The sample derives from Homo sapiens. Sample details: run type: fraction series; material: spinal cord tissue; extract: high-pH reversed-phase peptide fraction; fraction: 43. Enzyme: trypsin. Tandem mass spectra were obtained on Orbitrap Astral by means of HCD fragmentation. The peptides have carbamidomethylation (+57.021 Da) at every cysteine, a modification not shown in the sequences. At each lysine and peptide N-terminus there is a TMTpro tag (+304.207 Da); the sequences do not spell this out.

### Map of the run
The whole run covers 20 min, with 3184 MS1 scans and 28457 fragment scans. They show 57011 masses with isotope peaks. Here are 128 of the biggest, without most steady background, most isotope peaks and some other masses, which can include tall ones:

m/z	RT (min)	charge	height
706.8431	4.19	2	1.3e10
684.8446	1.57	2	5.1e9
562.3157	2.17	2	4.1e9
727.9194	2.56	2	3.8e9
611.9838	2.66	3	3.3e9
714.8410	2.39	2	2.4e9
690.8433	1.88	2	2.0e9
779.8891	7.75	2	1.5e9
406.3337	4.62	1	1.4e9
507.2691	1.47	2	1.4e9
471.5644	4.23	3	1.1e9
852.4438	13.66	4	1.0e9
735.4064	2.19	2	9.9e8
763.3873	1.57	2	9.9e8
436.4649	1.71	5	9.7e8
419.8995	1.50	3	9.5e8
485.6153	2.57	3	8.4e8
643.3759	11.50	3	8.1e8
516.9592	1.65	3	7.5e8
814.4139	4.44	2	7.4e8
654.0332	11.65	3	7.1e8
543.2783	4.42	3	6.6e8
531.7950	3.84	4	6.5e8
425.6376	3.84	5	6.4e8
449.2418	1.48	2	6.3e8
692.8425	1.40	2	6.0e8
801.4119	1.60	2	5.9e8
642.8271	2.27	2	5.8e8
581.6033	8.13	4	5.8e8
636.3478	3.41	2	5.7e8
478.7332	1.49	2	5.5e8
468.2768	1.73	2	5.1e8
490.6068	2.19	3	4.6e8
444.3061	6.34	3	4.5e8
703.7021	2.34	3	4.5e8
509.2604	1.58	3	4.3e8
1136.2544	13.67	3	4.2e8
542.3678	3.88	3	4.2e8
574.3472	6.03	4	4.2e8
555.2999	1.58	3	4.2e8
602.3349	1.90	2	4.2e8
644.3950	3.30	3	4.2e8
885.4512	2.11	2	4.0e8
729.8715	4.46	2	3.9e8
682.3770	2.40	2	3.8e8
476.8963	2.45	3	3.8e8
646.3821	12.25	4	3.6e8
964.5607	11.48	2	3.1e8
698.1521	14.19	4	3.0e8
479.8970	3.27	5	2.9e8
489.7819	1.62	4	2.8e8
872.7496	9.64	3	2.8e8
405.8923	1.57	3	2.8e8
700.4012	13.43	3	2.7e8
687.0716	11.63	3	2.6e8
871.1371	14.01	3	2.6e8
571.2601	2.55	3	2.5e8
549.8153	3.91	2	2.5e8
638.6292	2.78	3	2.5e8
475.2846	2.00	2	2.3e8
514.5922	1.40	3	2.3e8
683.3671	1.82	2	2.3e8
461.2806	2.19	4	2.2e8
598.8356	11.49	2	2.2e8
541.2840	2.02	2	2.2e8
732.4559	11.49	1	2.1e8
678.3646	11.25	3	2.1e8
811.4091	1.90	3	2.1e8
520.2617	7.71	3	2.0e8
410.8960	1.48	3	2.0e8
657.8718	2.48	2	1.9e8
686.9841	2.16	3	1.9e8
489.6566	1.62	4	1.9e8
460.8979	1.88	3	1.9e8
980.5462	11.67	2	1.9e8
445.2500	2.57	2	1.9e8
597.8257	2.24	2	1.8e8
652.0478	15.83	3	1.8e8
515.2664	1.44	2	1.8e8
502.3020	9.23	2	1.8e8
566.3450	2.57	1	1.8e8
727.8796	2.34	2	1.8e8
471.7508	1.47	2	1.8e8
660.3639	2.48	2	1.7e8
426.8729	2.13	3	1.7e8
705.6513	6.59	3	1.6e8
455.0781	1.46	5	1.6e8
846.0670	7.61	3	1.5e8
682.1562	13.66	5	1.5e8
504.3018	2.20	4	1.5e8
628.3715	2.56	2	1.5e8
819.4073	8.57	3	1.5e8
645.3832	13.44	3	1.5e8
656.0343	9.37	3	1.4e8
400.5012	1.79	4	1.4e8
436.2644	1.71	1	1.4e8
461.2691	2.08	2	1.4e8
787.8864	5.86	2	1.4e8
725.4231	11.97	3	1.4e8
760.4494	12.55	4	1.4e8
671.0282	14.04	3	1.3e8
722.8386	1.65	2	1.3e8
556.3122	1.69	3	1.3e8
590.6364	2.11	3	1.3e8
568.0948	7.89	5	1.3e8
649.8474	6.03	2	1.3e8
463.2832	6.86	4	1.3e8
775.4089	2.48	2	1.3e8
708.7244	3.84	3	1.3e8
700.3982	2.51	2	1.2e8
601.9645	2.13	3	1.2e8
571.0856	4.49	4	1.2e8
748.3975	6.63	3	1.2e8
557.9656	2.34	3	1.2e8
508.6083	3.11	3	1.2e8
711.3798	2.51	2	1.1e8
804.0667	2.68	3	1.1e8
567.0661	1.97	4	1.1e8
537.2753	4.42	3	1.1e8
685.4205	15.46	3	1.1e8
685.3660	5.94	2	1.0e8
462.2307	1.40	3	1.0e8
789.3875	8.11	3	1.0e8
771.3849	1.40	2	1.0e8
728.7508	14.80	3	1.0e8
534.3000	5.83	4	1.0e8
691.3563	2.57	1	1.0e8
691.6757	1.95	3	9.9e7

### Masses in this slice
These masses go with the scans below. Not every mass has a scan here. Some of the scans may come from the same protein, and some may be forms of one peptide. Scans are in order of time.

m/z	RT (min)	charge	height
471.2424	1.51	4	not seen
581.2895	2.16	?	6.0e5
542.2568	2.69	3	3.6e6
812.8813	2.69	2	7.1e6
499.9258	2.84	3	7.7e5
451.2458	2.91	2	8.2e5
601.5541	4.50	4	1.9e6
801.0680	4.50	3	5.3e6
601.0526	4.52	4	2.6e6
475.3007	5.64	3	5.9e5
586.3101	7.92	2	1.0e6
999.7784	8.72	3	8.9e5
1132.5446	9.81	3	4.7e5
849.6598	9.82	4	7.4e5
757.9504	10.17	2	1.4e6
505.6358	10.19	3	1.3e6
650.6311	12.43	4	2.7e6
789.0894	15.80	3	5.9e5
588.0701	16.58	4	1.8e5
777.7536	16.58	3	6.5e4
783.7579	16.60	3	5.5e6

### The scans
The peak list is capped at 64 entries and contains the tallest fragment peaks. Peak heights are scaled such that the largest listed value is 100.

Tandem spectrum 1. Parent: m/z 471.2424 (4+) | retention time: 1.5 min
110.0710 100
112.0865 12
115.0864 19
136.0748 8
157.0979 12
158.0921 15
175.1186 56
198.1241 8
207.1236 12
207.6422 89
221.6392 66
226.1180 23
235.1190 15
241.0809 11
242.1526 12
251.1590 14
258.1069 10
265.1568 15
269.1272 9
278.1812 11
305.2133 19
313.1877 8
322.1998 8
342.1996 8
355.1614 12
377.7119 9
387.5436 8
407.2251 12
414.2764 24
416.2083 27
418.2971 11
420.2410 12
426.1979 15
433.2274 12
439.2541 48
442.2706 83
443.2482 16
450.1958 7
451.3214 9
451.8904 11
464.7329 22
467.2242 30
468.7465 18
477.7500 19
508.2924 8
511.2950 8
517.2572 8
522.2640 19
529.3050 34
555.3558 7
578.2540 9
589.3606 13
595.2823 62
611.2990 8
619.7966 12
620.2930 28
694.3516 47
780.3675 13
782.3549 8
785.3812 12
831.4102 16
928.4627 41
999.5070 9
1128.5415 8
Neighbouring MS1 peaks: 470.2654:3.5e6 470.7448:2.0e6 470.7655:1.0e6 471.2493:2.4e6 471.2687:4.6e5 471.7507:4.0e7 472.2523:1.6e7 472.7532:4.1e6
Interpretation: HSPQEAPHVQYER 99%
From: Ciliary neurotrophic factor receptor subunit alpha (CNTFR, P26992)
Interpreted peaks:
110.0710 100 Imm-H
112.0865 12 Imm-R-NH3
115.0864 19 ?
136.0748 8 Imm-Y
157.0979 12 ?
158.0921 15 y1-NH3
175.1186 56 y1
198.1241 8 internal PQ-CO
207.1236 12 internal PH-CO
207.6422 89 ?
221.6392 66 b1 2+
226.1180 23 internal PQ
235.1190 15 internal PH
241.0809 11 ?
242.1526 12 ?
251.1590 14 ?
258.1069 10 internal QE
265.1568 15 b2 2+
269.1272 9 ?
278.1812 11 ?
305.2133 19 whole tag
313.1877 8 ?
322.1998 8 ?
342.1996 8 ?
355.1614 12 internal PQE
377.7119 9 b4 2+
387.5436 8 ?
407.2251 12 ?
414.2764 24 a1
416.2083 27 y6 2+
418.2971 11 ?
420.2410 12 ?
426.1979 15 internal PQEA
433.2274 12 b5-H2O 2+
439.2541 48 ?
442.2706 83 b1
443.2482 16 ?
450.1958 7 y3-NH3
451.3214 9 ?
451.8904 11 y11 3+
464.7329 22 y7 2+
467.2242 30 y3
468.7465 18 b6-H2O 2+
477.7500 19 b6 2+
508.2924 8 ?
511.2950 8 b2-H2O
517.2572 8 ?
522.2640 19 ?
529.3050 34 b2
555.3558 7 ?
578.2540 9 y4-NH3
589.3606 13 ?
595.2823 62 y4
611.2990 8 ?
619.7966 12 y10-H2O 2+
620.2930 28 y10-NH3 2+
694.3516 47 y5
780.3675 13 ?
782.3549 8 ?
785.3812 12 ?
831.4102 16 y6
928.4627 41 y7
999.5070 9 y8
1128.5415 8 y9

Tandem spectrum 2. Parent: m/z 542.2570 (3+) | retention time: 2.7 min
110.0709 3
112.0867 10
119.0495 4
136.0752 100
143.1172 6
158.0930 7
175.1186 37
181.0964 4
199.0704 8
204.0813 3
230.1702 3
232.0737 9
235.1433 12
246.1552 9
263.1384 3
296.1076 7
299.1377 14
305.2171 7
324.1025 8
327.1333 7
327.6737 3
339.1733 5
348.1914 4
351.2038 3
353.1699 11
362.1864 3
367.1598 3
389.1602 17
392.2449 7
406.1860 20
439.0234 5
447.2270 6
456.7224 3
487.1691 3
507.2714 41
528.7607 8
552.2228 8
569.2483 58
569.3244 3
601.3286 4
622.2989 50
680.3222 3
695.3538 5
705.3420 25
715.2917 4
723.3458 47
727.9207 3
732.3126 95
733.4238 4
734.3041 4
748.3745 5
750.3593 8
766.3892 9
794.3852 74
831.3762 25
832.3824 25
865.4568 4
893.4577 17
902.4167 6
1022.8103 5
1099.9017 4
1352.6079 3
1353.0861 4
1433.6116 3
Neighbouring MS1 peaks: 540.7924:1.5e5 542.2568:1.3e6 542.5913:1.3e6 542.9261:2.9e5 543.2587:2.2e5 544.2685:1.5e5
Interpretation: SDDTAVYYCAR 99%
From: Immunoglobulin heavy variable 1-2 (IGHV1-2, P23083) (or a close relative)
Interpreted peaks:
110.0709 3 ?
112.0867 10 Imm-R-NH3
119.0495 4 ?
136.0752 100 Imm-Y
143.1172 6 ?
158.0930 7 y1-NH3
175.1186 37 y1
181.0964 4 ?
199.0704 8 ?
204.0813 3 internal CA-CO
230.1702 3 ?
232.0737 9 internal CA
235.1433 12 internal VY-CO
246.1552 9 y2
263.1384 3 internal VY
296.1076 7 internal YC-CO
299.1377 14 internal YY-CO
305.2171 7 ?
324.1025 8 internal YC
327.1333 7 internal YY
327.6737 3 ?
339.1733 5 ?
348.1914 4 ?
351.2038 3 ?
353.1699 11 ?
362.1864 3 ?
367.1598 3 ?
389.1602 17 y3-NH3
392.2449 7 b1
406.1860 20 y3
439.0234 5 ?
447.2270 6 ?
456.7224 3 ?
487.1691 3 ?
507.2714 41 b2
528.7607 8 ?
552.2228 8 y4-NH3
569.2483 58 y4
569.3244 3 ?
601.3286 4 ?
622.2989 50 b3
680.3222 3 ?
695.3538 5 a4
705.3420 25 b4-H2O
715.2917 4 y5-NH3
723.3458 47 b4
727.9207 3 ?
732.3126 95 y5
733.4238 4 ?
734.3041 4 ?
748.3745 5 ?
750.3593 8 ?
766.3892 9 a5
794.3852 74 b5
831.3762 25 y6
832.3824 25 y6 iso1
865.4568 4 a6
893.4577 17 b6
902.4167 6 y7
1022.8103 5 ?
1099.9017 4 ?
1352.6079 3 ?
1353.0861 4 ?
1433.6116 3 ?

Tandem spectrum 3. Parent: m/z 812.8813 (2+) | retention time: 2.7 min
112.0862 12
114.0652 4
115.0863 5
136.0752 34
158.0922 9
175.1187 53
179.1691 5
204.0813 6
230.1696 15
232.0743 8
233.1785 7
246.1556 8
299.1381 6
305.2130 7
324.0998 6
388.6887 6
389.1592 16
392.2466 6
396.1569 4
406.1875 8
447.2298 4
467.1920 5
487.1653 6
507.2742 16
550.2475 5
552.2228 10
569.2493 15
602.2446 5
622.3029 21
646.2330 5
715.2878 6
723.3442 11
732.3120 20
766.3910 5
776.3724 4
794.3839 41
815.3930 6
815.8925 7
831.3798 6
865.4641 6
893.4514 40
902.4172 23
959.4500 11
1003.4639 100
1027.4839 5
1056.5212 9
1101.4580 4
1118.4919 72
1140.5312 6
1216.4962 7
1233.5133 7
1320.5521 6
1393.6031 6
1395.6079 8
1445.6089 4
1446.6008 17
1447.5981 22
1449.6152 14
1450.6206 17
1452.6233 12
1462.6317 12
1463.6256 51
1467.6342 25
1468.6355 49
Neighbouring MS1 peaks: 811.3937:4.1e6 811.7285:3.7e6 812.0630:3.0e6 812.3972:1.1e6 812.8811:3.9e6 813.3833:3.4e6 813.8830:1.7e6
Same neutral mass as scan 2, in a different charge state and at about the same time. Recurring here: that scan's b6, y1, y2, y3, y4, y5, y6 and y7.
Interpretation: SDDTAVYYCAR 99%
From: Immunoglobulin heavy variable 1-2 (IGHV1-2, P23083) (or a close relative)
Interpreted peaks:
112.0862 12 Imm-R-NH3
114.0652 4 ?
115.0863 5 ?
136.0752 34 Imm-Y
158.0922 9 y1-NH3
175.1187 53 y1
179.1691 5 ?
204.0813 6 internal CA-CO
230.1696 15 ?
232.0743 8 internal CA
233.1785 7 ?
246.1556 8 y2
299.1381 6 ?
305.2130 7 whole tag
324.0998 6 internal YC
388.6887 6 ?
389.1592 16 y3-NH3
392.2466 6 b1
396.1569 4 ?
406.1875 8 y3
447.2298 4 ?
467.1920 5 ?
487.1653 6 internal YYC
507.2742 16 b2
550.2475 5 ?
552.2228 10 y4-NH3
569.2493 15 y4
602.2446 5 ?
622.3029 21 b3
646.2330 5 ?
715.2878 6 y5-NH3
723.3442 11 b4
732.3120 20 y5
766.3910 5 a5
776.3724 4 b5-H2O
794.3839 41 b5
815.3930 6 ?
815.8925 7 ?
831.3798 6 y6
865.4641 6 ?
893.4514 40 b6
902.4172 23 y7
959.4500 11 ?
1003.4639 100 y8
1027.4839 5 ?
1056.5212 9 b7
1101.4580 4 y9-NH3
1118.4919 72 y9
1140.5312 6 ?
1216.4962 7 y10-NH3
1233.5133 7 y10
1320.5521 6 ?
1393.6031 6 ?
1395.6079 8 ?
1445.6089 4 ?
1446.6008 17 ?
1447.5981 22 ?
1449.6152 14 ?
1450.6206 17 ?
1452.6233 12 ?
1462.6317 12 ?
1463.6256 51 ?
1467.6342 25 ?
1468.6355 49 ?

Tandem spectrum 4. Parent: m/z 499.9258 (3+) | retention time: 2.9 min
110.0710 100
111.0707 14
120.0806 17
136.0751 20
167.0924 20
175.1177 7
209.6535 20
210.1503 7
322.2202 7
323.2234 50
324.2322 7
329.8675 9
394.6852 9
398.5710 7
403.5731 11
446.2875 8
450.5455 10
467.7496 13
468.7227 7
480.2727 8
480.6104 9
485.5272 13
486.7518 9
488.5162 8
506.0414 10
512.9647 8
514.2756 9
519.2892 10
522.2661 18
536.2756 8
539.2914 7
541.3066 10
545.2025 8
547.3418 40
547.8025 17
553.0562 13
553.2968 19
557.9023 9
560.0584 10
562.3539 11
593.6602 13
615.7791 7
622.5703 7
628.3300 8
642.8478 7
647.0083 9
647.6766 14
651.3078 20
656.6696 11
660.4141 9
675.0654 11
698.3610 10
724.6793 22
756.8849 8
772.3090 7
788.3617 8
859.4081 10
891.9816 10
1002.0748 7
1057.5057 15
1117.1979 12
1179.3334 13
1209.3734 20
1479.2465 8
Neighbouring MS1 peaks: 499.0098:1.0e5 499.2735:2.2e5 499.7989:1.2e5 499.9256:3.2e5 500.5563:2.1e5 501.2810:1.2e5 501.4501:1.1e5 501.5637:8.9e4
Interpretation: ELYHEEFAR 98%
From: Scinderin (SCIN, Q9Y6U3)
Interpreted peaks:
110.0710 100 Imm-H
111.0707 14 ?
120.0806 17 Imm-F
136.0751 20 Imm-Y
167.0924 20 ?
175.1177 7 y1
209.6535 20 ?
210.1503 7 ?
322.2202 7 ?
323.2234 50 ?
324.2322 7 ?
329.8675 9 ?
394.6852 9 y6 2+
398.5710 7 ?
403.5731 11 ?
446.2875 8 ?
450.5455 10 ?
467.7496 13 ?
468.7227 7 ?
480.2727 8 ?
480.6104 9 ?
485.5272 13 ?
486.7518 9 ?
488.5162 8 ?
506.0414 10 ?
512.9647 8 ?
514.2756 9 ?
519.2892 10 ?
522.2661 18 y4
536.2756 8 ?
539.2914 7 ?
541.3066 10 ?
545.2025 8 ?
547.3418 40 b2
547.8025 17 ?
553.0562 13 ?
553.2968 19 ?
557.9023 9 ?
560.0584 10 ?
562.3539 11 ?
593.6602 13 ?
615.7791 7 ?
622.5703 7 ?
628.3300 8 ?
642.8478 7 ?
647.0083 9 ?
647.6766 14 ?
651.3078 20 y5
656.6696 11 ?
660.4141 9 ?
675.0654 11 ?
698.3610 10 ?
724.6793 22 ?
756.8849 8 ?
772.3090 7 ?
788.3617 8 y6
859.4081 10 ?
891.9816 10 ?
1002.0748 7 ?
1057.5057 15 ?
1117.1979 12 ?
1179.3334 13 ?
1209.3734 20 ?
1479.2465 8 ?

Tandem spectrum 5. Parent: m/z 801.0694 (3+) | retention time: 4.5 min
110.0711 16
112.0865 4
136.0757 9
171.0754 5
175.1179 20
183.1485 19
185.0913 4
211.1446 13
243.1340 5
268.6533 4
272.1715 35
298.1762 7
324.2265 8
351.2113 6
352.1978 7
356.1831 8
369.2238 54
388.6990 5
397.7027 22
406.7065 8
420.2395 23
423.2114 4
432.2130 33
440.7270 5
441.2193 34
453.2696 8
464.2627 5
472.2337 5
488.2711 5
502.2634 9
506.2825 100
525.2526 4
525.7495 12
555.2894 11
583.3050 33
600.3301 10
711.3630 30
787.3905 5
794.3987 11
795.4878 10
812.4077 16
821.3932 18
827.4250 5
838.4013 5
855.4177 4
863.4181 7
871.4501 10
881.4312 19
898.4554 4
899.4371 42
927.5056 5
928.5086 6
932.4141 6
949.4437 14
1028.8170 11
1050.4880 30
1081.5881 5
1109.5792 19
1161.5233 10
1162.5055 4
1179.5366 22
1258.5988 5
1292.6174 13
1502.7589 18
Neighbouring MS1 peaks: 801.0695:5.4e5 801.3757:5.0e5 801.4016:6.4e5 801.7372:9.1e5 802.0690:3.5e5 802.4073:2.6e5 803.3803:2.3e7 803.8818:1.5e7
Interpretation: DYQTSPLLETQAEDHPPR 99%
From: Scinderin (SCIN, Q9Y6U3)
Interpreted peaks:
110.0711 16 Imm-H
112.0865 4 Imm-R-NH3
136.0757 9 Imm-Y
171.0754 5 ?
175.1179 20 y1
183.1485 19 internal PL-CO
185.0913 4 internal SP
211.1446 13 internal PL
243.1340 5 internal LE
268.6533 4 ?
272.1715 35 y2
298.1762 7 internal SPL
324.2265 8 internal PLL
351.2113 6 y3-H2O
352.1978 7 y3-NH3
356.1831 8 ?
369.2238 54 y3
388.6990 5 ?
397.7027 22 ?
406.7065 8 ?
420.2395 23 b1
423.2114 4 ?
432.2130 33 ?
440.7270 5 ?
441.2193 34 ?
453.2696 8 internal PLLE
464.2627 5 ?
472.2337 5 ?
488.2711 5 y4-H2O
502.2634 9 ?
506.2825 100 y4
525.2526 4 ?
525.7495 12 y9 2+
555.2894 11 ?
583.3050 33 b2
600.3301 10 ?
711.3630 30 b3
787.3905 5 ?
794.3987 11 b4-H2O
795.4878 10 ?
812.4077 16 b4
821.3932 18 y7
827.4250 5 ?
838.4013 5 ?
855.4177 4 ?
863.4181 7 ?
871.4501 10 a5
881.4312 19 b5-H2O
898.4554 4 ?
899.4371 42 b5
927.5056 5 ?
928.5086 6 ?
932.4141 6 y8-NH3
949.4437 14 y8
1028.8170 11 ?
1050.4880 30 y9
1081.5881 5 a7
1109.5792 19 b7
1161.5233 10 y10-H2O
1162.5055 4 y10-NH3
1179.5366 22 y10
1258.5988 5 ?
1292.6174 13 y11
1502.7589 18 y13

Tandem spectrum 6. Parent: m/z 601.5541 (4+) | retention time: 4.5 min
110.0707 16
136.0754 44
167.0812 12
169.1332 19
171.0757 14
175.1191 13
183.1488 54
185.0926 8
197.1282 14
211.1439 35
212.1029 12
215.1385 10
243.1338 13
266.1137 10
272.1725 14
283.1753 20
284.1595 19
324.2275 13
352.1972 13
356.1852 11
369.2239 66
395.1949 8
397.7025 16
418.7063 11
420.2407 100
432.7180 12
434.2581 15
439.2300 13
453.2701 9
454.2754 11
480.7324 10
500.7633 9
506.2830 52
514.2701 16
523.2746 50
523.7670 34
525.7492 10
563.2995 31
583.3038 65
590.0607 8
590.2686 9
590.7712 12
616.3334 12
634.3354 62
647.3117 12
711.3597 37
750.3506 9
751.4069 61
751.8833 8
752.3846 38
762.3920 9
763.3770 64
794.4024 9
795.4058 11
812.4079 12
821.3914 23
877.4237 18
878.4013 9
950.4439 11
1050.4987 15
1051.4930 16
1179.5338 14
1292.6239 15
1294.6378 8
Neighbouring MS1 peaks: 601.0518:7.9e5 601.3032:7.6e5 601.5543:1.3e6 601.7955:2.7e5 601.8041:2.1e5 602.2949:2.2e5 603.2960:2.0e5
Interpretation: DYQTSPLLETQAEDHPPR at M+2 99%
From: Scinderin (SCIN, Q9Y6U3)
Interpreted peaks:
110.0707 16 Imm-H
136.0754 44 Imm-Y
167.0812 12 ?
169.1332 19 ?
171.0757 14 ?
175.1191 13 y1
183.1488 54 ?
185.0926 8 ?
197.1282 14 ?
211.1439 35 ?
212.1029 12 ?
215.1385 10 ?
243.1338 13 ?
266.1137 10 ?
272.1725 14 y2
283.1753 20 ?
284.1595 19 ?
324.2275 13 internal PLL
352.1972 13 y3-NH3
356.1852 11 ?
369.2239 66 y3
395.1949 8 ?
397.7025 16 ?
418.7063 11 ?
420.2407 100 b1
432.7180 12 ?
434.2581 15 ?
439.2300 13 ?
453.2701 9 internal PLLE
454.2754 11 ?
480.7324 10 ?
500.7633 9 ?
506.2830 52 y4
514.2701 16 ?
523.2746 50 ?
523.7670 34 ?
525.7492 10 y9 2+
563.2995 31 ?
583.3038 65 b2
590.0607 8 ?
590.2686 9 y10 2+
590.7712 12 y10 2+ iso1
616.3334 12 ?
634.3354 62 ?
647.3117 12 ?
711.3597 37 b3
750.3506 9 y6
751.4069 61 ?
751.8833 8 y13 2+
752.3846 38 y13 2+ iso1
762.3920 9 ?
763.3770 64 ?
794.4024 9 b4-H2O
795.4058 11 y14 2+
812.4079 12 b4
821.3914 23 y7
877.4237 18 ?
878.4013 9 ?
950.4439 11 ?
1050.4987 15 y9
1051.4930 16 y9 iso1
1179.5338 14 y10
1292.6239 15 y11
1294.6378 8 ?

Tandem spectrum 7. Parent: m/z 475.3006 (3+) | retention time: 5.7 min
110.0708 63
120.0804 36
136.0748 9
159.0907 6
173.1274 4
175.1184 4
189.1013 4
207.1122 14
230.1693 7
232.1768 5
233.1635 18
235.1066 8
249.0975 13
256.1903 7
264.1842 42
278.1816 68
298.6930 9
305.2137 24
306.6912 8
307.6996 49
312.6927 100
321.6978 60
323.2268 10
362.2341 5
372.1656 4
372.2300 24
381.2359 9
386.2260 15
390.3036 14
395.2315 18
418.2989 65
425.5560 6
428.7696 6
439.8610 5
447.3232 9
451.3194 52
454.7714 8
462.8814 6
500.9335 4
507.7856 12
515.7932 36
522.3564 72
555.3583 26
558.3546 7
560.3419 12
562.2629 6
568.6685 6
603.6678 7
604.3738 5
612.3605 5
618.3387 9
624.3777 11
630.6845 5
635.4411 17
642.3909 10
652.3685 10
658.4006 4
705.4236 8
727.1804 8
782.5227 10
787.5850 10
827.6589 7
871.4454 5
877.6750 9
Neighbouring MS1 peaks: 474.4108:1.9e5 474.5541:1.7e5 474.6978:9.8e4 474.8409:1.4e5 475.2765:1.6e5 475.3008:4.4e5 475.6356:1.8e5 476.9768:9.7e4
Interpretation: LHSFLAK 98%
From: Acyl-coenzyme A thioesterase 9, mitochondrial (ACOT9, Q9Y305)
Interpreted peaks:
110.0708 63 Imm-H
120.0804 36 Imm-F
136.0748 9 ?
159.0907 6 ?
173.1274 4 ?
175.1184 4 ?
189.1013 4 ?
207.1122 14 internal SF-CO
230.1693 7 ?
232.1768 5 ?
233.1635 18 ?
235.1066 8 internal SF
249.0975 13 ?
256.1903 7 ?
264.1842 42 ?
278.1816 68 b2 2+
298.6930 9 ?
305.2137 24 whole tag
306.6912 8 ?
307.6996 49 ?
312.6927 100 b3-H2O 2+
321.6978 60 b3 2+
323.2268 10 ?
362.2341 5 ?
372.1656 4 internal HSF
372.2300 24 ?
381.2359 9 ?
386.2260 15 b4-H2O 2+
390.3036 14 a1
395.2315 18 b4 2+
418.2989 65 b1
425.5560 6 ?
428.7696 6 ?
439.8610 5 ?
447.3232 9 ?
451.3194 52 y1
454.7714 8 ?
462.8814 6 ?
500.9335 4 ?
507.7856 12 ?
515.7932 36 ?
522.3564 72 y2
555.3583 26 b2
558.3546 7 ?
560.3419 12 ?
562.2629 6 ?
568.6685 6 ?
603.6678 7 ?
604.3738 5 ?
612.3605 5 ?
618.3387 9 ?
624.3777 11 b3-H2O
630.6845 5 ?
635.4411 17 y3
642.3909 10 b3
652.3685 10 ?
658.4006 4 ?
705.4236 8 ?
727.1804 8 ?
782.5227 10 ?
787.5850 10 ?
827.6589 7 ?
871.4454 5 ?
877.6750 9 ?

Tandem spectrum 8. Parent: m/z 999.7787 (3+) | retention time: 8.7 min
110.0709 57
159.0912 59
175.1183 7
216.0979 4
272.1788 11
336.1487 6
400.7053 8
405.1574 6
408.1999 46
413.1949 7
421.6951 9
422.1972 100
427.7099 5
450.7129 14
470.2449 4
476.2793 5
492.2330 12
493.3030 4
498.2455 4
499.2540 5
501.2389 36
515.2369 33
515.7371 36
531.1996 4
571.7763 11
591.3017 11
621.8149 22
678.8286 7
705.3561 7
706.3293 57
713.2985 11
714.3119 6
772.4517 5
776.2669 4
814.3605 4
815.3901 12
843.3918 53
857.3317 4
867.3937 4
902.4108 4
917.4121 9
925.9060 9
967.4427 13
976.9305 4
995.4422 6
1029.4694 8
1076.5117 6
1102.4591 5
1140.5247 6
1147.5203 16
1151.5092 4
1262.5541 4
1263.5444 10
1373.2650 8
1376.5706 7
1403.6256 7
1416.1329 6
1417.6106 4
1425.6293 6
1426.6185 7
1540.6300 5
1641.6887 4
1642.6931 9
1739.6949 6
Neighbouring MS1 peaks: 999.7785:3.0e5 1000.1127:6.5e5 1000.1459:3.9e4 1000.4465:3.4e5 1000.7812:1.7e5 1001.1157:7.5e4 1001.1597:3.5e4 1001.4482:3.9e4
Interpretation: GNDDHWIVDTDYDTYAVQYSCR 99%
From: Retinol-binding protein 4 (RBP4, P02753)
Interpreted peaks:
110.0709 57 Imm-H
159.0912 59 Imm-W
175.1183 7 y1
216.0979 4 ?
272.1788 11 ?
336.1487 6 ?
400.7053 8 ?
405.1574 6 y3-NH3
408.1999 46 ?
413.1949 7 b5-H2O 2+
421.6951 9 ?
422.1972 100 b5 2+
427.7099 5 ?
450.7129 14 ?
470.2449 4 ?
476.2793 5 b2
492.2330 12 ?
493.3030 4 ?
498.2455 4 ?
499.2540 5 ?
501.2389 36 ?
515.2369 33 b6 2+
515.7371 36 b6 2+ iso1
531.1996 4 ?
571.7763 11 b7 2+
591.3017 11 b3
621.8149 22 ?
678.8286 7 b9 2+
705.3561 7 ?
706.3293 57 b4
713.2985 11 y5
714.3119 6 ?
772.4517 5 ?
776.2669 4 ?
814.3605 4 ?
815.3901 12 a5
843.3918 53 b5
857.3317 4 ?
867.3937 4 ?
902.4108 4 ?
917.4121 9 b13-NH3 2+
925.9060 9 b13 2+
967.4427 13 b14-H2O 2+
976.9305 4 ?
995.4422 6 ?
1029.4694 8 b6
1076.5117 6 ?
1102.4591 5 ?
1140.5247 6 ?
1147.5203 16 y9
1151.5092 4 ?
1262.5541 4 y10
1263.5444 10 ?
1373.2650 8 ?
1376.5706 7 ?
1403.6256 7 ?
1416.1329 6 ?
1417.6106 4 ?
1425.6293 6 y11
1426.6185 7 ?
1540.6300 5 y12
1641.6887 4 y13
1642.6931 9 ?
1739.6949 6 y14-NH3

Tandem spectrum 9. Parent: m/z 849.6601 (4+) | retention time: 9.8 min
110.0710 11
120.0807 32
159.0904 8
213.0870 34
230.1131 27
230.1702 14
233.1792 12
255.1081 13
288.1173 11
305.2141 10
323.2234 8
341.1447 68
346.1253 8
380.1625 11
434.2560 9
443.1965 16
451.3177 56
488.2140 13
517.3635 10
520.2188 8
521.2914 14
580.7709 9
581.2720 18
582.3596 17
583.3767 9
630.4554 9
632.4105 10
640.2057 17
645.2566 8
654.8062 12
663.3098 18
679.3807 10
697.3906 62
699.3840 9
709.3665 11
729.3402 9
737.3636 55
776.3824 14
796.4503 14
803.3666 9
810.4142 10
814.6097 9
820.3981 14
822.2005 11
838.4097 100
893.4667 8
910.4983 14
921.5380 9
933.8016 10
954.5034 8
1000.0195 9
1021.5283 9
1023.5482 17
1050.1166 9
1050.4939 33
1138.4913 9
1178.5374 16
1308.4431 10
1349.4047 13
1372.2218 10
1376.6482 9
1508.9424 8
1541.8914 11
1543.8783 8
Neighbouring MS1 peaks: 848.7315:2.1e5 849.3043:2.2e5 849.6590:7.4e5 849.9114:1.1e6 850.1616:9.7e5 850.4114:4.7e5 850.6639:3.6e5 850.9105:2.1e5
Interpretation: ESSETPDQFMTADETRN(deam)LQNVDMK 75% / ESSETPDQFMTADETRNLQ(deam)NVDMK 10% / ESSETPDQFMTADETRNLQNVDMK at M+1 5%
Deamidation and a 13C precursor both add about 1 Da.
From: CD44 antigen (CD44, P16070)
Interpreted peaks (first sequence):
110.0710 11 ?
120.0807 32 Imm-F
159.0904 8 ?
213.0870 34 internal PD
230.1131 27 ?
230.1702 14 ?
233.1792 12 ?
255.1081 13 ?
288.1173 11 internal TAD
305.2141 10 whole tag
323.2234 8 ?
341.1447 68 internal PDQ
346.1253 8 internal DET
380.1625 11 internal FMT
434.2560 9 b1
443.1965 16 ?
451.3177 56 y1
488.2140 13 internal PDQF
517.3635 10 ?
520.2188 8 ?
521.2914 14 b2
580.7709 9 ?
581.2720 18 ?
582.3596 17 y2
583.3767 9 ?
630.4554 9 ?
632.4105 10 ?
640.2057 17 ?
645.2566 8 ?
654.8062 12 ?
663.3098 18 ?
679.3807 10 y3-H2O
697.3906 62 y3
699.3840 9 ?
709.3665 11 a4
729.3402 9 ?
737.3636 55 b4
776.3824 14 ?
796.4503 14 y4
803.3666 9 ?
810.4142 10 a5
814.6097 9 ?
820.3981 14 b5-H2O
822.2005 11 ?
838.4097 100 b5
893.4667 8 y5-NH3
910.4983 14 y5
921.5380 9 ?
933.8016 10 ?
954.5034 8 ?
1000.0195 9 ?
1021.5283 9 y6-NH3
1023.5482 17 ?
1050.1166 9 ?
1050.4939 33 b7
1138.4913 9 ?
1178.5374 16 b8
1308.4431 10 ?
1349.4047 13 ?
1372.2218 10 ?
1376.6482 9 ?
1508.9424 8 ?
1541.8914 11 ?
1543.8783 8 ?

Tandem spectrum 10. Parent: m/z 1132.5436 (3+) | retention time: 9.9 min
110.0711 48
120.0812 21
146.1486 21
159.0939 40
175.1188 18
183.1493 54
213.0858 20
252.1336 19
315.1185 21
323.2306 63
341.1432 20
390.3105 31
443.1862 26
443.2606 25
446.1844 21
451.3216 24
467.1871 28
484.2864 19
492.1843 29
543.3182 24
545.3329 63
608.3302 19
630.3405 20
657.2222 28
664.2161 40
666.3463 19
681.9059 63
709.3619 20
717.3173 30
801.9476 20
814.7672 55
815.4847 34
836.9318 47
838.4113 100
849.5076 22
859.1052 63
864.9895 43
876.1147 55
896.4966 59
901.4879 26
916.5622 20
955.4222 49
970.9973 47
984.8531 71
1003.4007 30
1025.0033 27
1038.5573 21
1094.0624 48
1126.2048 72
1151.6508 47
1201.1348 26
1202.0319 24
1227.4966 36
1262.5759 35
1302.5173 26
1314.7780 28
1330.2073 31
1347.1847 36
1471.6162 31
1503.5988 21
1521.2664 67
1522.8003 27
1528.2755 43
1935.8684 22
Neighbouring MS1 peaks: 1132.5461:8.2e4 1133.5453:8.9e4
Interpretation: ESSETPDQFMTADETRN(deam)LQNVDMK 30% / other 70%
From: CD44 antigen (CD44, P16070), if the peptide is right
Interpreted peaks:
110.0711 48 ?
120.0812 21 Imm-F
146.1486 21 ?
159.0939 40 ?
175.1188 18 ?
183.1493 54 ?
213.0858 20 ?
252.1336 19 ?
315.1185 21 ?
323.2306 63 ?
341.1432 20 ?
390.3105 31 ?
443.1862 26 ?
443.2606 25 ?
446.1844 21 ?
451.3216 24 y1
467.1871 28 ?
484.2864 19 ?
492.1843 29 ?
543.3182 24 ?
545.3329 63 ?
608.3302 19 b3
630.3405 20 ?
657.2222 28 ?
664.2161 40 ?
666.3463 19 ?
681.9059 63 ?
709.3619 20 ?
717.3173 30 ?
801.9476 20 ?
814.7672 55 ?
815.4847 34 ?
836.9318 47 ?
838.4113 100 b5
849.5076 22 ?
859.1052 63 ?
864.9895 43 ?
876.1147 55 ?
896.4966 59 ?
901.4879 26 ?
916.5622 20 ?
955.4222 49 ?
970.9973 47 ?
984.8531 71 ?
1003.4007 30 ?
1025.0033 27 ?
1038.5573 21 y6
1094.0624 48 ?
1126.2048 72 ?
1151.6508 47 y7
1201.1348 26 ?
1202.0319 24 ?
1227.4966 36 ?
1262.5759 35 ?
1302.5173 26 ?
1314.7780 28 ?
1330.2073 31 ?
1347.1847 36 ?
1471.6162 31 ?
1503.5988 21 ?
1521.2664 67 ?
1522.8003 27 ?
1528.2755 43 ?
1935.8684 22 ?

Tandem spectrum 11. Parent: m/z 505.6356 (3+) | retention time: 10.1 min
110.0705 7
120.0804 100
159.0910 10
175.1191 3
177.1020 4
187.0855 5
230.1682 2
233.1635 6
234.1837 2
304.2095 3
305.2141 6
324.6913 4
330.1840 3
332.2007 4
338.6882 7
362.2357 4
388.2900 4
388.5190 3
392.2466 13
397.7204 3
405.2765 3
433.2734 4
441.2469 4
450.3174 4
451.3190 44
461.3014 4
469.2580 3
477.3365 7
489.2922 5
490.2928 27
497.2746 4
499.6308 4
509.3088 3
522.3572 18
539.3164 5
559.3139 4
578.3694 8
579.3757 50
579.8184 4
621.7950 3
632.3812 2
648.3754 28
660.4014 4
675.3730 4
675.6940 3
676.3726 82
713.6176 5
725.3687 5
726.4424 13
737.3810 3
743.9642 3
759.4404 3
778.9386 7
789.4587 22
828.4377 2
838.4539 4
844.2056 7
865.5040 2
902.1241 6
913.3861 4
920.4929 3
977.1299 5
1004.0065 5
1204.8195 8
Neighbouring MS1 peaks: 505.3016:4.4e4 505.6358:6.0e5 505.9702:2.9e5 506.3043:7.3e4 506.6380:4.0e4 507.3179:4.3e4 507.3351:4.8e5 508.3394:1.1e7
Interpretation: GAGWLFGAK 99%
From: Serine/threonine-protein phosphatase 6 catalytic subunit (PPP6C, O00743)
Interpreted peaks:
110.0705 7 ?
120.0804 100 Imm-F
159.0910 10 Imm-W
175.1191 3 ?
177.1020 4 ?
187.0855 5 ?
230.1682 2 ?
233.1635 6 ?
234.1837 2 ?
304.2095 3 ?
305.2141 6 whole tag
324.6913 4 ?
330.1840 3 ?
332.2007 4 ?
338.6882 7 ?
362.2357 4 b1
388.2900 4 ?
388.5190 3 ?
392.2466 13 ?
397.7204 3 ?
405.2765 3 a2
433.2734 4 b2
441.2469 4 ?
450.3174 4 ?
451.3190 44 y1
461.3014 4 ?
469.2580 3 ?
477.3365 7 ?
489.2922 5 ?
490.2928 27 b3
497.2746 4 ?
499.6308 4 precursor-H2O 3+
509.3088 3 ?
522.3572 18 y2
539.3164 5 ?
559.3139 4 ?
578.3694 8 ?
579.3757 50 y3
579.8184 4 ?
621.7950 3 ?
632.3812 2 ?
648.3754 28 a4
660.4014 4 ?
675.3730 4 ?
675.6940 3 ?
676.3726 82 b4
713.6176 5 ?
725.3687 5 ?
726.4424 13 y4
737.3810 3 ?
743.9642 3 ?
759.4404 3 ?
778.9386 7 ?
789.4587 22 b5
828.4377 2 ?
838.4539 4 ?
844.2056 7 ?
865.5040 2 ?
902.1241 6 ?
913.3861 4 ?
920.4929 3 ?
977.1299 5 ?
1004.0065 5 ?
1204.8195 8 ?

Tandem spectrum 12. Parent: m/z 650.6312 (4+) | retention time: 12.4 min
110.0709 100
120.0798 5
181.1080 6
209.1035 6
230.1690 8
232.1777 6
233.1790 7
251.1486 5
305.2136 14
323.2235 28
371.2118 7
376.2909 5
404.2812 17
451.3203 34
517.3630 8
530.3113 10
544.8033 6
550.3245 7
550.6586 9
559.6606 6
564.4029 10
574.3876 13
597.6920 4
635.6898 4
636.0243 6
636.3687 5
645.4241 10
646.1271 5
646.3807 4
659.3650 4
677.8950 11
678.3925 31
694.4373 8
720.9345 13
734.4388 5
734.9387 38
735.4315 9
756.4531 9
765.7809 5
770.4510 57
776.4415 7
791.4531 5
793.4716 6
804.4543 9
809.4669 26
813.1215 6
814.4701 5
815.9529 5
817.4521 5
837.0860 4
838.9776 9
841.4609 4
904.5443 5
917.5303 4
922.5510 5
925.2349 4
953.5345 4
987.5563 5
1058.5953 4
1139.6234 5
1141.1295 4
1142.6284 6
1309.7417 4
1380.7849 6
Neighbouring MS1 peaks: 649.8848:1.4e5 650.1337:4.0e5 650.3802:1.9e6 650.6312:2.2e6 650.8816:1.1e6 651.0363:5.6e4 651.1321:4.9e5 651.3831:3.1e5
Interpretation: no reliable match

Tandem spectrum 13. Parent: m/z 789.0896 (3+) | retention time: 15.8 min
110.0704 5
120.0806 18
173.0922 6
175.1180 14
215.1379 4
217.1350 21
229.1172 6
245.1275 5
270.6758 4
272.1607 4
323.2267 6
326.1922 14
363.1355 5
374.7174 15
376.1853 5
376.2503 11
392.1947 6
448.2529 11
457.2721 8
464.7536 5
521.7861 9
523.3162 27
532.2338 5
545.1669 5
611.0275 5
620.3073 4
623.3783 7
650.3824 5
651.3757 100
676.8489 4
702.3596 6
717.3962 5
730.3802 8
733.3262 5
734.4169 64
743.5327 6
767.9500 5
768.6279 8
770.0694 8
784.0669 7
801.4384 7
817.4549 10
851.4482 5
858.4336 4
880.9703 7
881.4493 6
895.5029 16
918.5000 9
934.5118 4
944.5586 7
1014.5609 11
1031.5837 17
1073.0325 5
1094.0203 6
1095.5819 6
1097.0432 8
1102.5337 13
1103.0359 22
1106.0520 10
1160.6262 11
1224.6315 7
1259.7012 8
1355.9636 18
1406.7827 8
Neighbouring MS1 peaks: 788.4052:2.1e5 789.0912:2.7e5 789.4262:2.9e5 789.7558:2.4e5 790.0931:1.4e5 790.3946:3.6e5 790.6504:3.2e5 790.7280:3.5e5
Interpretation: AFQPFFVELTM(ox)PYSVIR 99%
From: Alpha-2-macroglobulin (A2M, P01023) (or a close relative)
Interpreted peaks:
110.0704 5 ?
120.0806 18 Imm-F
173.0922 6 ?
175.1180 14 y1
215.1379 4 internal LT
217.1350 21 ?
229.1172 6 internal VE
245.1275 5 internal PF
270.6758 4 ?
272.1607 4 ?
323.2267 6 ?
326.1922 14 ?
363.1355 5 ?
374.7174 15 ?
376.1853 5 internal FVE
376.2503 11 b1
392.1947 6 internal PFF
448.2529 11 ?
457.2721 8 y4-NH3
464.7536 5 ?
521.7861 9 ?
523.3162 27 b2
532.2338 5 ?
545.1669 5 ?
611.0275 5 ?
620.3073 4 internal PFFVE
623.3783 7 a3
650.3824 5 ?
651.3757 100 b3
676.8489 4 ?
702.3596 6 ?
717.3962 5 y6-NH3
730.3802 8 ?
733.3262 5 ?
734.4169 64 y6
743.5327 6 ?
767.9500 5 ?
768.6279 8 ?
770.0694 8 ?
784.0669 7 ?
801.4384 7 ?
817.4549 10 y7-CH4SO
851.4482 5 ?
858.4336 4 ?
880.9703 7 ?
881.4493 6 y7
895.5029 16 b5
918.5000 9 y8-CH4SO
934.5118 4 ?
944.5586 7 ?
1014.5609 11 ?
1031.5837 17 y9-CH4SO
1073.0325 5 ?
1094.0203 6 ?
1095.5819 6 y9
1097.0432 8 ?
1102.5337 13 ?
1103.0359 22 ?
1106.0520 10 ?
1160.6262 11 y10-CH4SO
1224.6315 7 y10
1259.7012 8 y11-CH4SO
1355.9636 18 ?
1406.7827 8 ?

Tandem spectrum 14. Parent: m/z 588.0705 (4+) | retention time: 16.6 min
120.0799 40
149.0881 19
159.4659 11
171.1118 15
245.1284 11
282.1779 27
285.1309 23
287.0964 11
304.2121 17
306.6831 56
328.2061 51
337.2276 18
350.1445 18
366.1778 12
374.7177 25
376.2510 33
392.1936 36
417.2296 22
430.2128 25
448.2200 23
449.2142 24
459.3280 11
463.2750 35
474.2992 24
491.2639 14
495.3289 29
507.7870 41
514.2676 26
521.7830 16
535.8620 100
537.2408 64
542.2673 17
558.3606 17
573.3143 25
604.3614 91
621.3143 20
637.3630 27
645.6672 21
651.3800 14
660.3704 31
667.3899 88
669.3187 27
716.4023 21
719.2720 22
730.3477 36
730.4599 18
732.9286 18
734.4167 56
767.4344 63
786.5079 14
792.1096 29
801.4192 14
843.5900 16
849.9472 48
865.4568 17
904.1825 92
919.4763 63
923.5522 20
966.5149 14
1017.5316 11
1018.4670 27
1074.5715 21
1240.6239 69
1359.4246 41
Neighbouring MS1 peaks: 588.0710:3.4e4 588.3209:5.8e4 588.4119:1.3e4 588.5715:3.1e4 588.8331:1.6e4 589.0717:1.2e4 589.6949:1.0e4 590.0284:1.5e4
Relative to scan 13, this peptide measures about 15.99 Da lighter. Shared peaks include that scan's b1, b3 and y6. Moved by the same mass: scan 13's y7 to 865.4568.
Interpretation: AFQPFFVELTMPYSVIR 99%
From: Alpha-2-macroglobulin (A2M, P01023) (or a close relative)
Interpreted peaks:
120.0799 40 Imm-F
149.0881 19 ?
159.4659 11 ?
171.1118 15 ?
245.1284 11 ?
282.1779 27 ?
285.1309 23 ?
287.0964 11 ?
304.2121 17 ?
306.6831 56 ?
328.2061 51 ?
337.2276 18 ?
350.1445 18 ?
366.1778 12 ?
374.7177 25 ?
376.2510 33 b1
392.1936 36 ?
417.2296 22 ?
430.2128 25 ?
448.2200 23 ?
449.2142 24 ?
459.3280 11 ?
463.2750 35 ?
474.2992 24 y4
491.2639 14 ?
495.3289 29 a2
507.7870 41 ?
514.2676 26 ?
521.7830 16 ?
535.8620 100 ?
537.2408 64 ?
542.2673 17 ?
558.3606 17 ?
573.3143 25 ?
604.3614 91 ?
621.3143 20 ?
637.3630 27 y5
645.6672 21 ?
651.3800 14 b3
660.3704 31 ?
667.3899 88 ?
669.3187 27 ?
716.4023 21 y6-H2O
719.2720 22 ?
730.3477 36 ?
730.4599 18 ?
732.9286 18 ?
734.4167 56 y6
767.4344 63 ?
786.5079 14 ?
792.1096 29 ?
801.4192 14 y13 2+
843.5900 16 ?
849.9472 48 y14 2+
865.4568 17 y7
904.1825 92 ?
919.4763 63 ?
923.5522 20 ?
966.5149 14 y8
1017.5316 11 ?
1018.4670 27 ?
1074.5715 21 ?
1240.6239 69 ?
1359.4246 41 ?

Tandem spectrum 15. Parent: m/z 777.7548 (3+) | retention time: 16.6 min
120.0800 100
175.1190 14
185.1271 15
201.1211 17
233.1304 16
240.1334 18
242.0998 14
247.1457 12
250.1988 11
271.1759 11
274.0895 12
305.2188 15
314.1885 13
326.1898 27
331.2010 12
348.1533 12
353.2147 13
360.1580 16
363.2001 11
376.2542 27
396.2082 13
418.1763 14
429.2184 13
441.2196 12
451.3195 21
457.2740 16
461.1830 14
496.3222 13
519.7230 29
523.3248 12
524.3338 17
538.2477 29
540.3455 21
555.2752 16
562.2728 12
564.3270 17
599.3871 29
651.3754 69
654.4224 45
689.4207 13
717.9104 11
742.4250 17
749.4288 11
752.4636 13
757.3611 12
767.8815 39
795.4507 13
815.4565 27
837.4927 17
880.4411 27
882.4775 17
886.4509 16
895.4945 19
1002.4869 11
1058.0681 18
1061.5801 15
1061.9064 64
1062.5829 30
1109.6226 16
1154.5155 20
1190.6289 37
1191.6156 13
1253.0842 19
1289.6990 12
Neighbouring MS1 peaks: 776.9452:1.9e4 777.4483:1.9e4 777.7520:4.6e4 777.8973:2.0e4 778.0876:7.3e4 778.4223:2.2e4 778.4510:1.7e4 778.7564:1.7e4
Compared with scan 13, the neutral mass is about 34.00 Da lighter. Recurring here: that scan's b1, b2, b3, b5 and y1. Shifted by that mass: that scan's y9 to 1061.5801, y10 to 1190.6289.
Interpretation: AFQPFFVELT(-h2o)MPYSVIR 50% / AFQPFFVELTMPYS(-h2o)VIR 30% / other 20%
The doubt is over which residue is modified.
From: Alpha-2-macroglobulin (A2M, P01023) (or a close relative), if the peptide is right
Interpreted peaks (first sequence):
120.0800 100 Imm-F
175.1190 14 y1
185.1271 15 ?
201.1211 17 ?
233.1304 16 ?
240.1334 18 ?
242.0998 14 ?
247.1457 12 ?
250.1988 11 ?
271.1759 11 y2-NH3
274.0895 12 ?
305.2188 15 ?
314.1885 13 ?
326.1898 27 ?
331.2010 12 ?
348.1533 12 internal PYS
353.2147 13 ?
360.1580 16 ?
363.2001 11 ?
376.2542 27 b1
396.2082 13 ?
418.1763 14 ?
429.2184 13 ?
441.2196 12 ?
451.3195 21 ?
457.2740 16 y4-NH3
461.1830 14 ?
496.3222 13 ?
519.7230 29 ?
523.3248 12 b2
524.3338 17 ?
538.2477 29 ?
540.3455 21 ?
555.2752 16 ?
562.2728 12 ?
564.3270 17 ?
599.3871 29 ?
651.3754 69 b3
654.4224 45 ?
689.4207 13 ?
717.9104 11 ?
742.4250 17 ?
749.4288 11 ?
752.4636 13 ?
757.3611 12 ?
767.8815 39 ?
795.4507 13 ?
815.4565 27 ?
837.4927 17 ?
880.4411 27 ?
882.4775 17 ?
886.4509 16 ?
895.4945 19 b5
1002.4869 11 ?
1058.0681 18 ?
1061.5801 15 y9
1061.9064 64 ?
1062.5829 30 ?
1109.6226 16 ?
1154.5155 20 ?
1190.6289 37 y10
1191.6156 13 ?
1253.0842 19 ?
1289.6990 12 y11

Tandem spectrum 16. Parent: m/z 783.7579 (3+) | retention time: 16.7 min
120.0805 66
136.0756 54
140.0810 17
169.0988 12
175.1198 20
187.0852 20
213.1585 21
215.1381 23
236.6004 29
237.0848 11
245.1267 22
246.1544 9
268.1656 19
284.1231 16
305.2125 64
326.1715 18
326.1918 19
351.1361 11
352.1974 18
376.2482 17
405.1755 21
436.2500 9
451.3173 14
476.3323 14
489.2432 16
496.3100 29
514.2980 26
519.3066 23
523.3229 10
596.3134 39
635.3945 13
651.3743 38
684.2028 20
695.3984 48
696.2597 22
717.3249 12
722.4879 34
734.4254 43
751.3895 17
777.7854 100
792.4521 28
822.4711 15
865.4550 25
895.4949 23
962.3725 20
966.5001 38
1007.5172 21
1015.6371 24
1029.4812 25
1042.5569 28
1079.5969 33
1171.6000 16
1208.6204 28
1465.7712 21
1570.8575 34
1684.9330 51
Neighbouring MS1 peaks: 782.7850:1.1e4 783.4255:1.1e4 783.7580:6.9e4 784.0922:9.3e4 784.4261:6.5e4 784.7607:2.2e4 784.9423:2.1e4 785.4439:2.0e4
Same neutral mass as scan 14, in a different charge state and at about the same time. Shared peaks include that scan's b1, b3, y6, y7 and y8.
Interpretation: AFQPFFVELTMPYSVIR 99%
From: Alpha-2-macroglobulin (A2M, P01023) (or a close relative)
Interpreted peaks:
120.0805 66 Imm-F
136.0756 54 Imm-Y
140.0810 17 ?
169.0988 12 ?
175.1198 20 y1
187.0852 20 ?
213.1585 21 ?
215.1381 23 ?
236.6004 29 ?
237.0848 11 ?
245.1267 22 ?
246.1544 9 ?
268.1656 19 ?
284.1231 16 ?
305.2125 64 whole tag
326.1715 18 ?
326.1918 19 ?
351.1361 11 ?
352.1974 18 ?
376.2482 17 b1
405.1755 21 ?
436.2500 9 ?
451.3173 14 ?
476.3323 14 ?
489.2432 16 ?
496.3100 29 ?
514.2980 26 ?
519.3066 23 ?
523.3229 10 b2
596.3134 39 y10-NH3 2+
635.3945 13 ?
651.3743 38 b3
684.2028 20 ?
695.3984 48 ?
696.2597 22 ?
717.3249 12 ?
722.4879 34 ?
734.4254 43 y6
751.3895 17 ?
777.7854 100 ?
792.4521 28 ?
822.4711 15 ?
865.4550 25 y7
895.4949 23 b5
962.3725 20 ?
966.5001 38 y8
1007.5172 21 ?
1015.6371 24 ?
1029.4812 25 ?
1042.5569 28 b6
1079.5969 33 y9
1171.6000 16 ?
1208.6204 28 y10
1465.7712 21 ?
1570.8575 34 ?
1684.9330 51 ?

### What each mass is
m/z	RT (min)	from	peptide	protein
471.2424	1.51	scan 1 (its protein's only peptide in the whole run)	HSPQEAPHVQYER	CNTFR (rests on one peptide)
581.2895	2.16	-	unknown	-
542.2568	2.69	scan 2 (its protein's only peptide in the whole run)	SDDTAVYYCAR	IGHV1-2 (or a close relative) (rests on one peptide)
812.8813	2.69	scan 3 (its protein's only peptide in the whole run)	SDDTAVYYCAR	IGHV1-2 (or a close relative) (rests on one peptide)
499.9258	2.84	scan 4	ELYHEEFAR	SCIN
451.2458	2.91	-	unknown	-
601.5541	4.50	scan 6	DYQTSPLLETQAEDHPPR at M+2	SCIN
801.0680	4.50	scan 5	DYQTSPLLETQAEDHPPR	SCIN
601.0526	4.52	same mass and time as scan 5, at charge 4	DYQTSPLLETQAEDHPPR	SCIN
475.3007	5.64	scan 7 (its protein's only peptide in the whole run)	LHSFLAK	ACOT9 (rests on one peptide)
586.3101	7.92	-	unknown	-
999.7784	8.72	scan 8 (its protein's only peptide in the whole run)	GNDDHWIVDTDYDTYAVQYSCR	RBP4 (rests on one peptide)
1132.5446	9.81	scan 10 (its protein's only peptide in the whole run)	ESSETPDQFMTADETRN(deam)LQNVDMK (only a guess)	CD44, if the peptide is right (rests on one peptide)
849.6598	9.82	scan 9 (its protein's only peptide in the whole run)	ESSETPDQFMTADETRN(deam)LQNVDMK (uncertain)	CD44 (rests on one peptide)
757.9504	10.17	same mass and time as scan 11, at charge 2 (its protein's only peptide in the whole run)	GAGWLFGAK	PPP6C (rests on one peptide)
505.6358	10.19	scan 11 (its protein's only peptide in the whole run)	GAGWLFGAK	PPP6C (rests on one peptide)
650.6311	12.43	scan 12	unknown	-
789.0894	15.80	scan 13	AFQPFFVELTM(ox)PYSVIR	A2M (or a close relative)
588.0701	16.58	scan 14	AFQPFFVELTMPYSVIR	A2M (or a close relative)
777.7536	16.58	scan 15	AFQPFFVELT(-h2o)MPYSVIR (uncertain)	A2M (or a close relative), if the peptide is right
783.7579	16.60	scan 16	AFQPFFVELTMPYSVIR	A2M (or a close relative)

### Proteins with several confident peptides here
- Scans 4, 5 and 6: 2 peptides of Scinderin (SCIN, Q9Y6U3). These scans cover residues 4-12 and 598-615 of its 715 residues.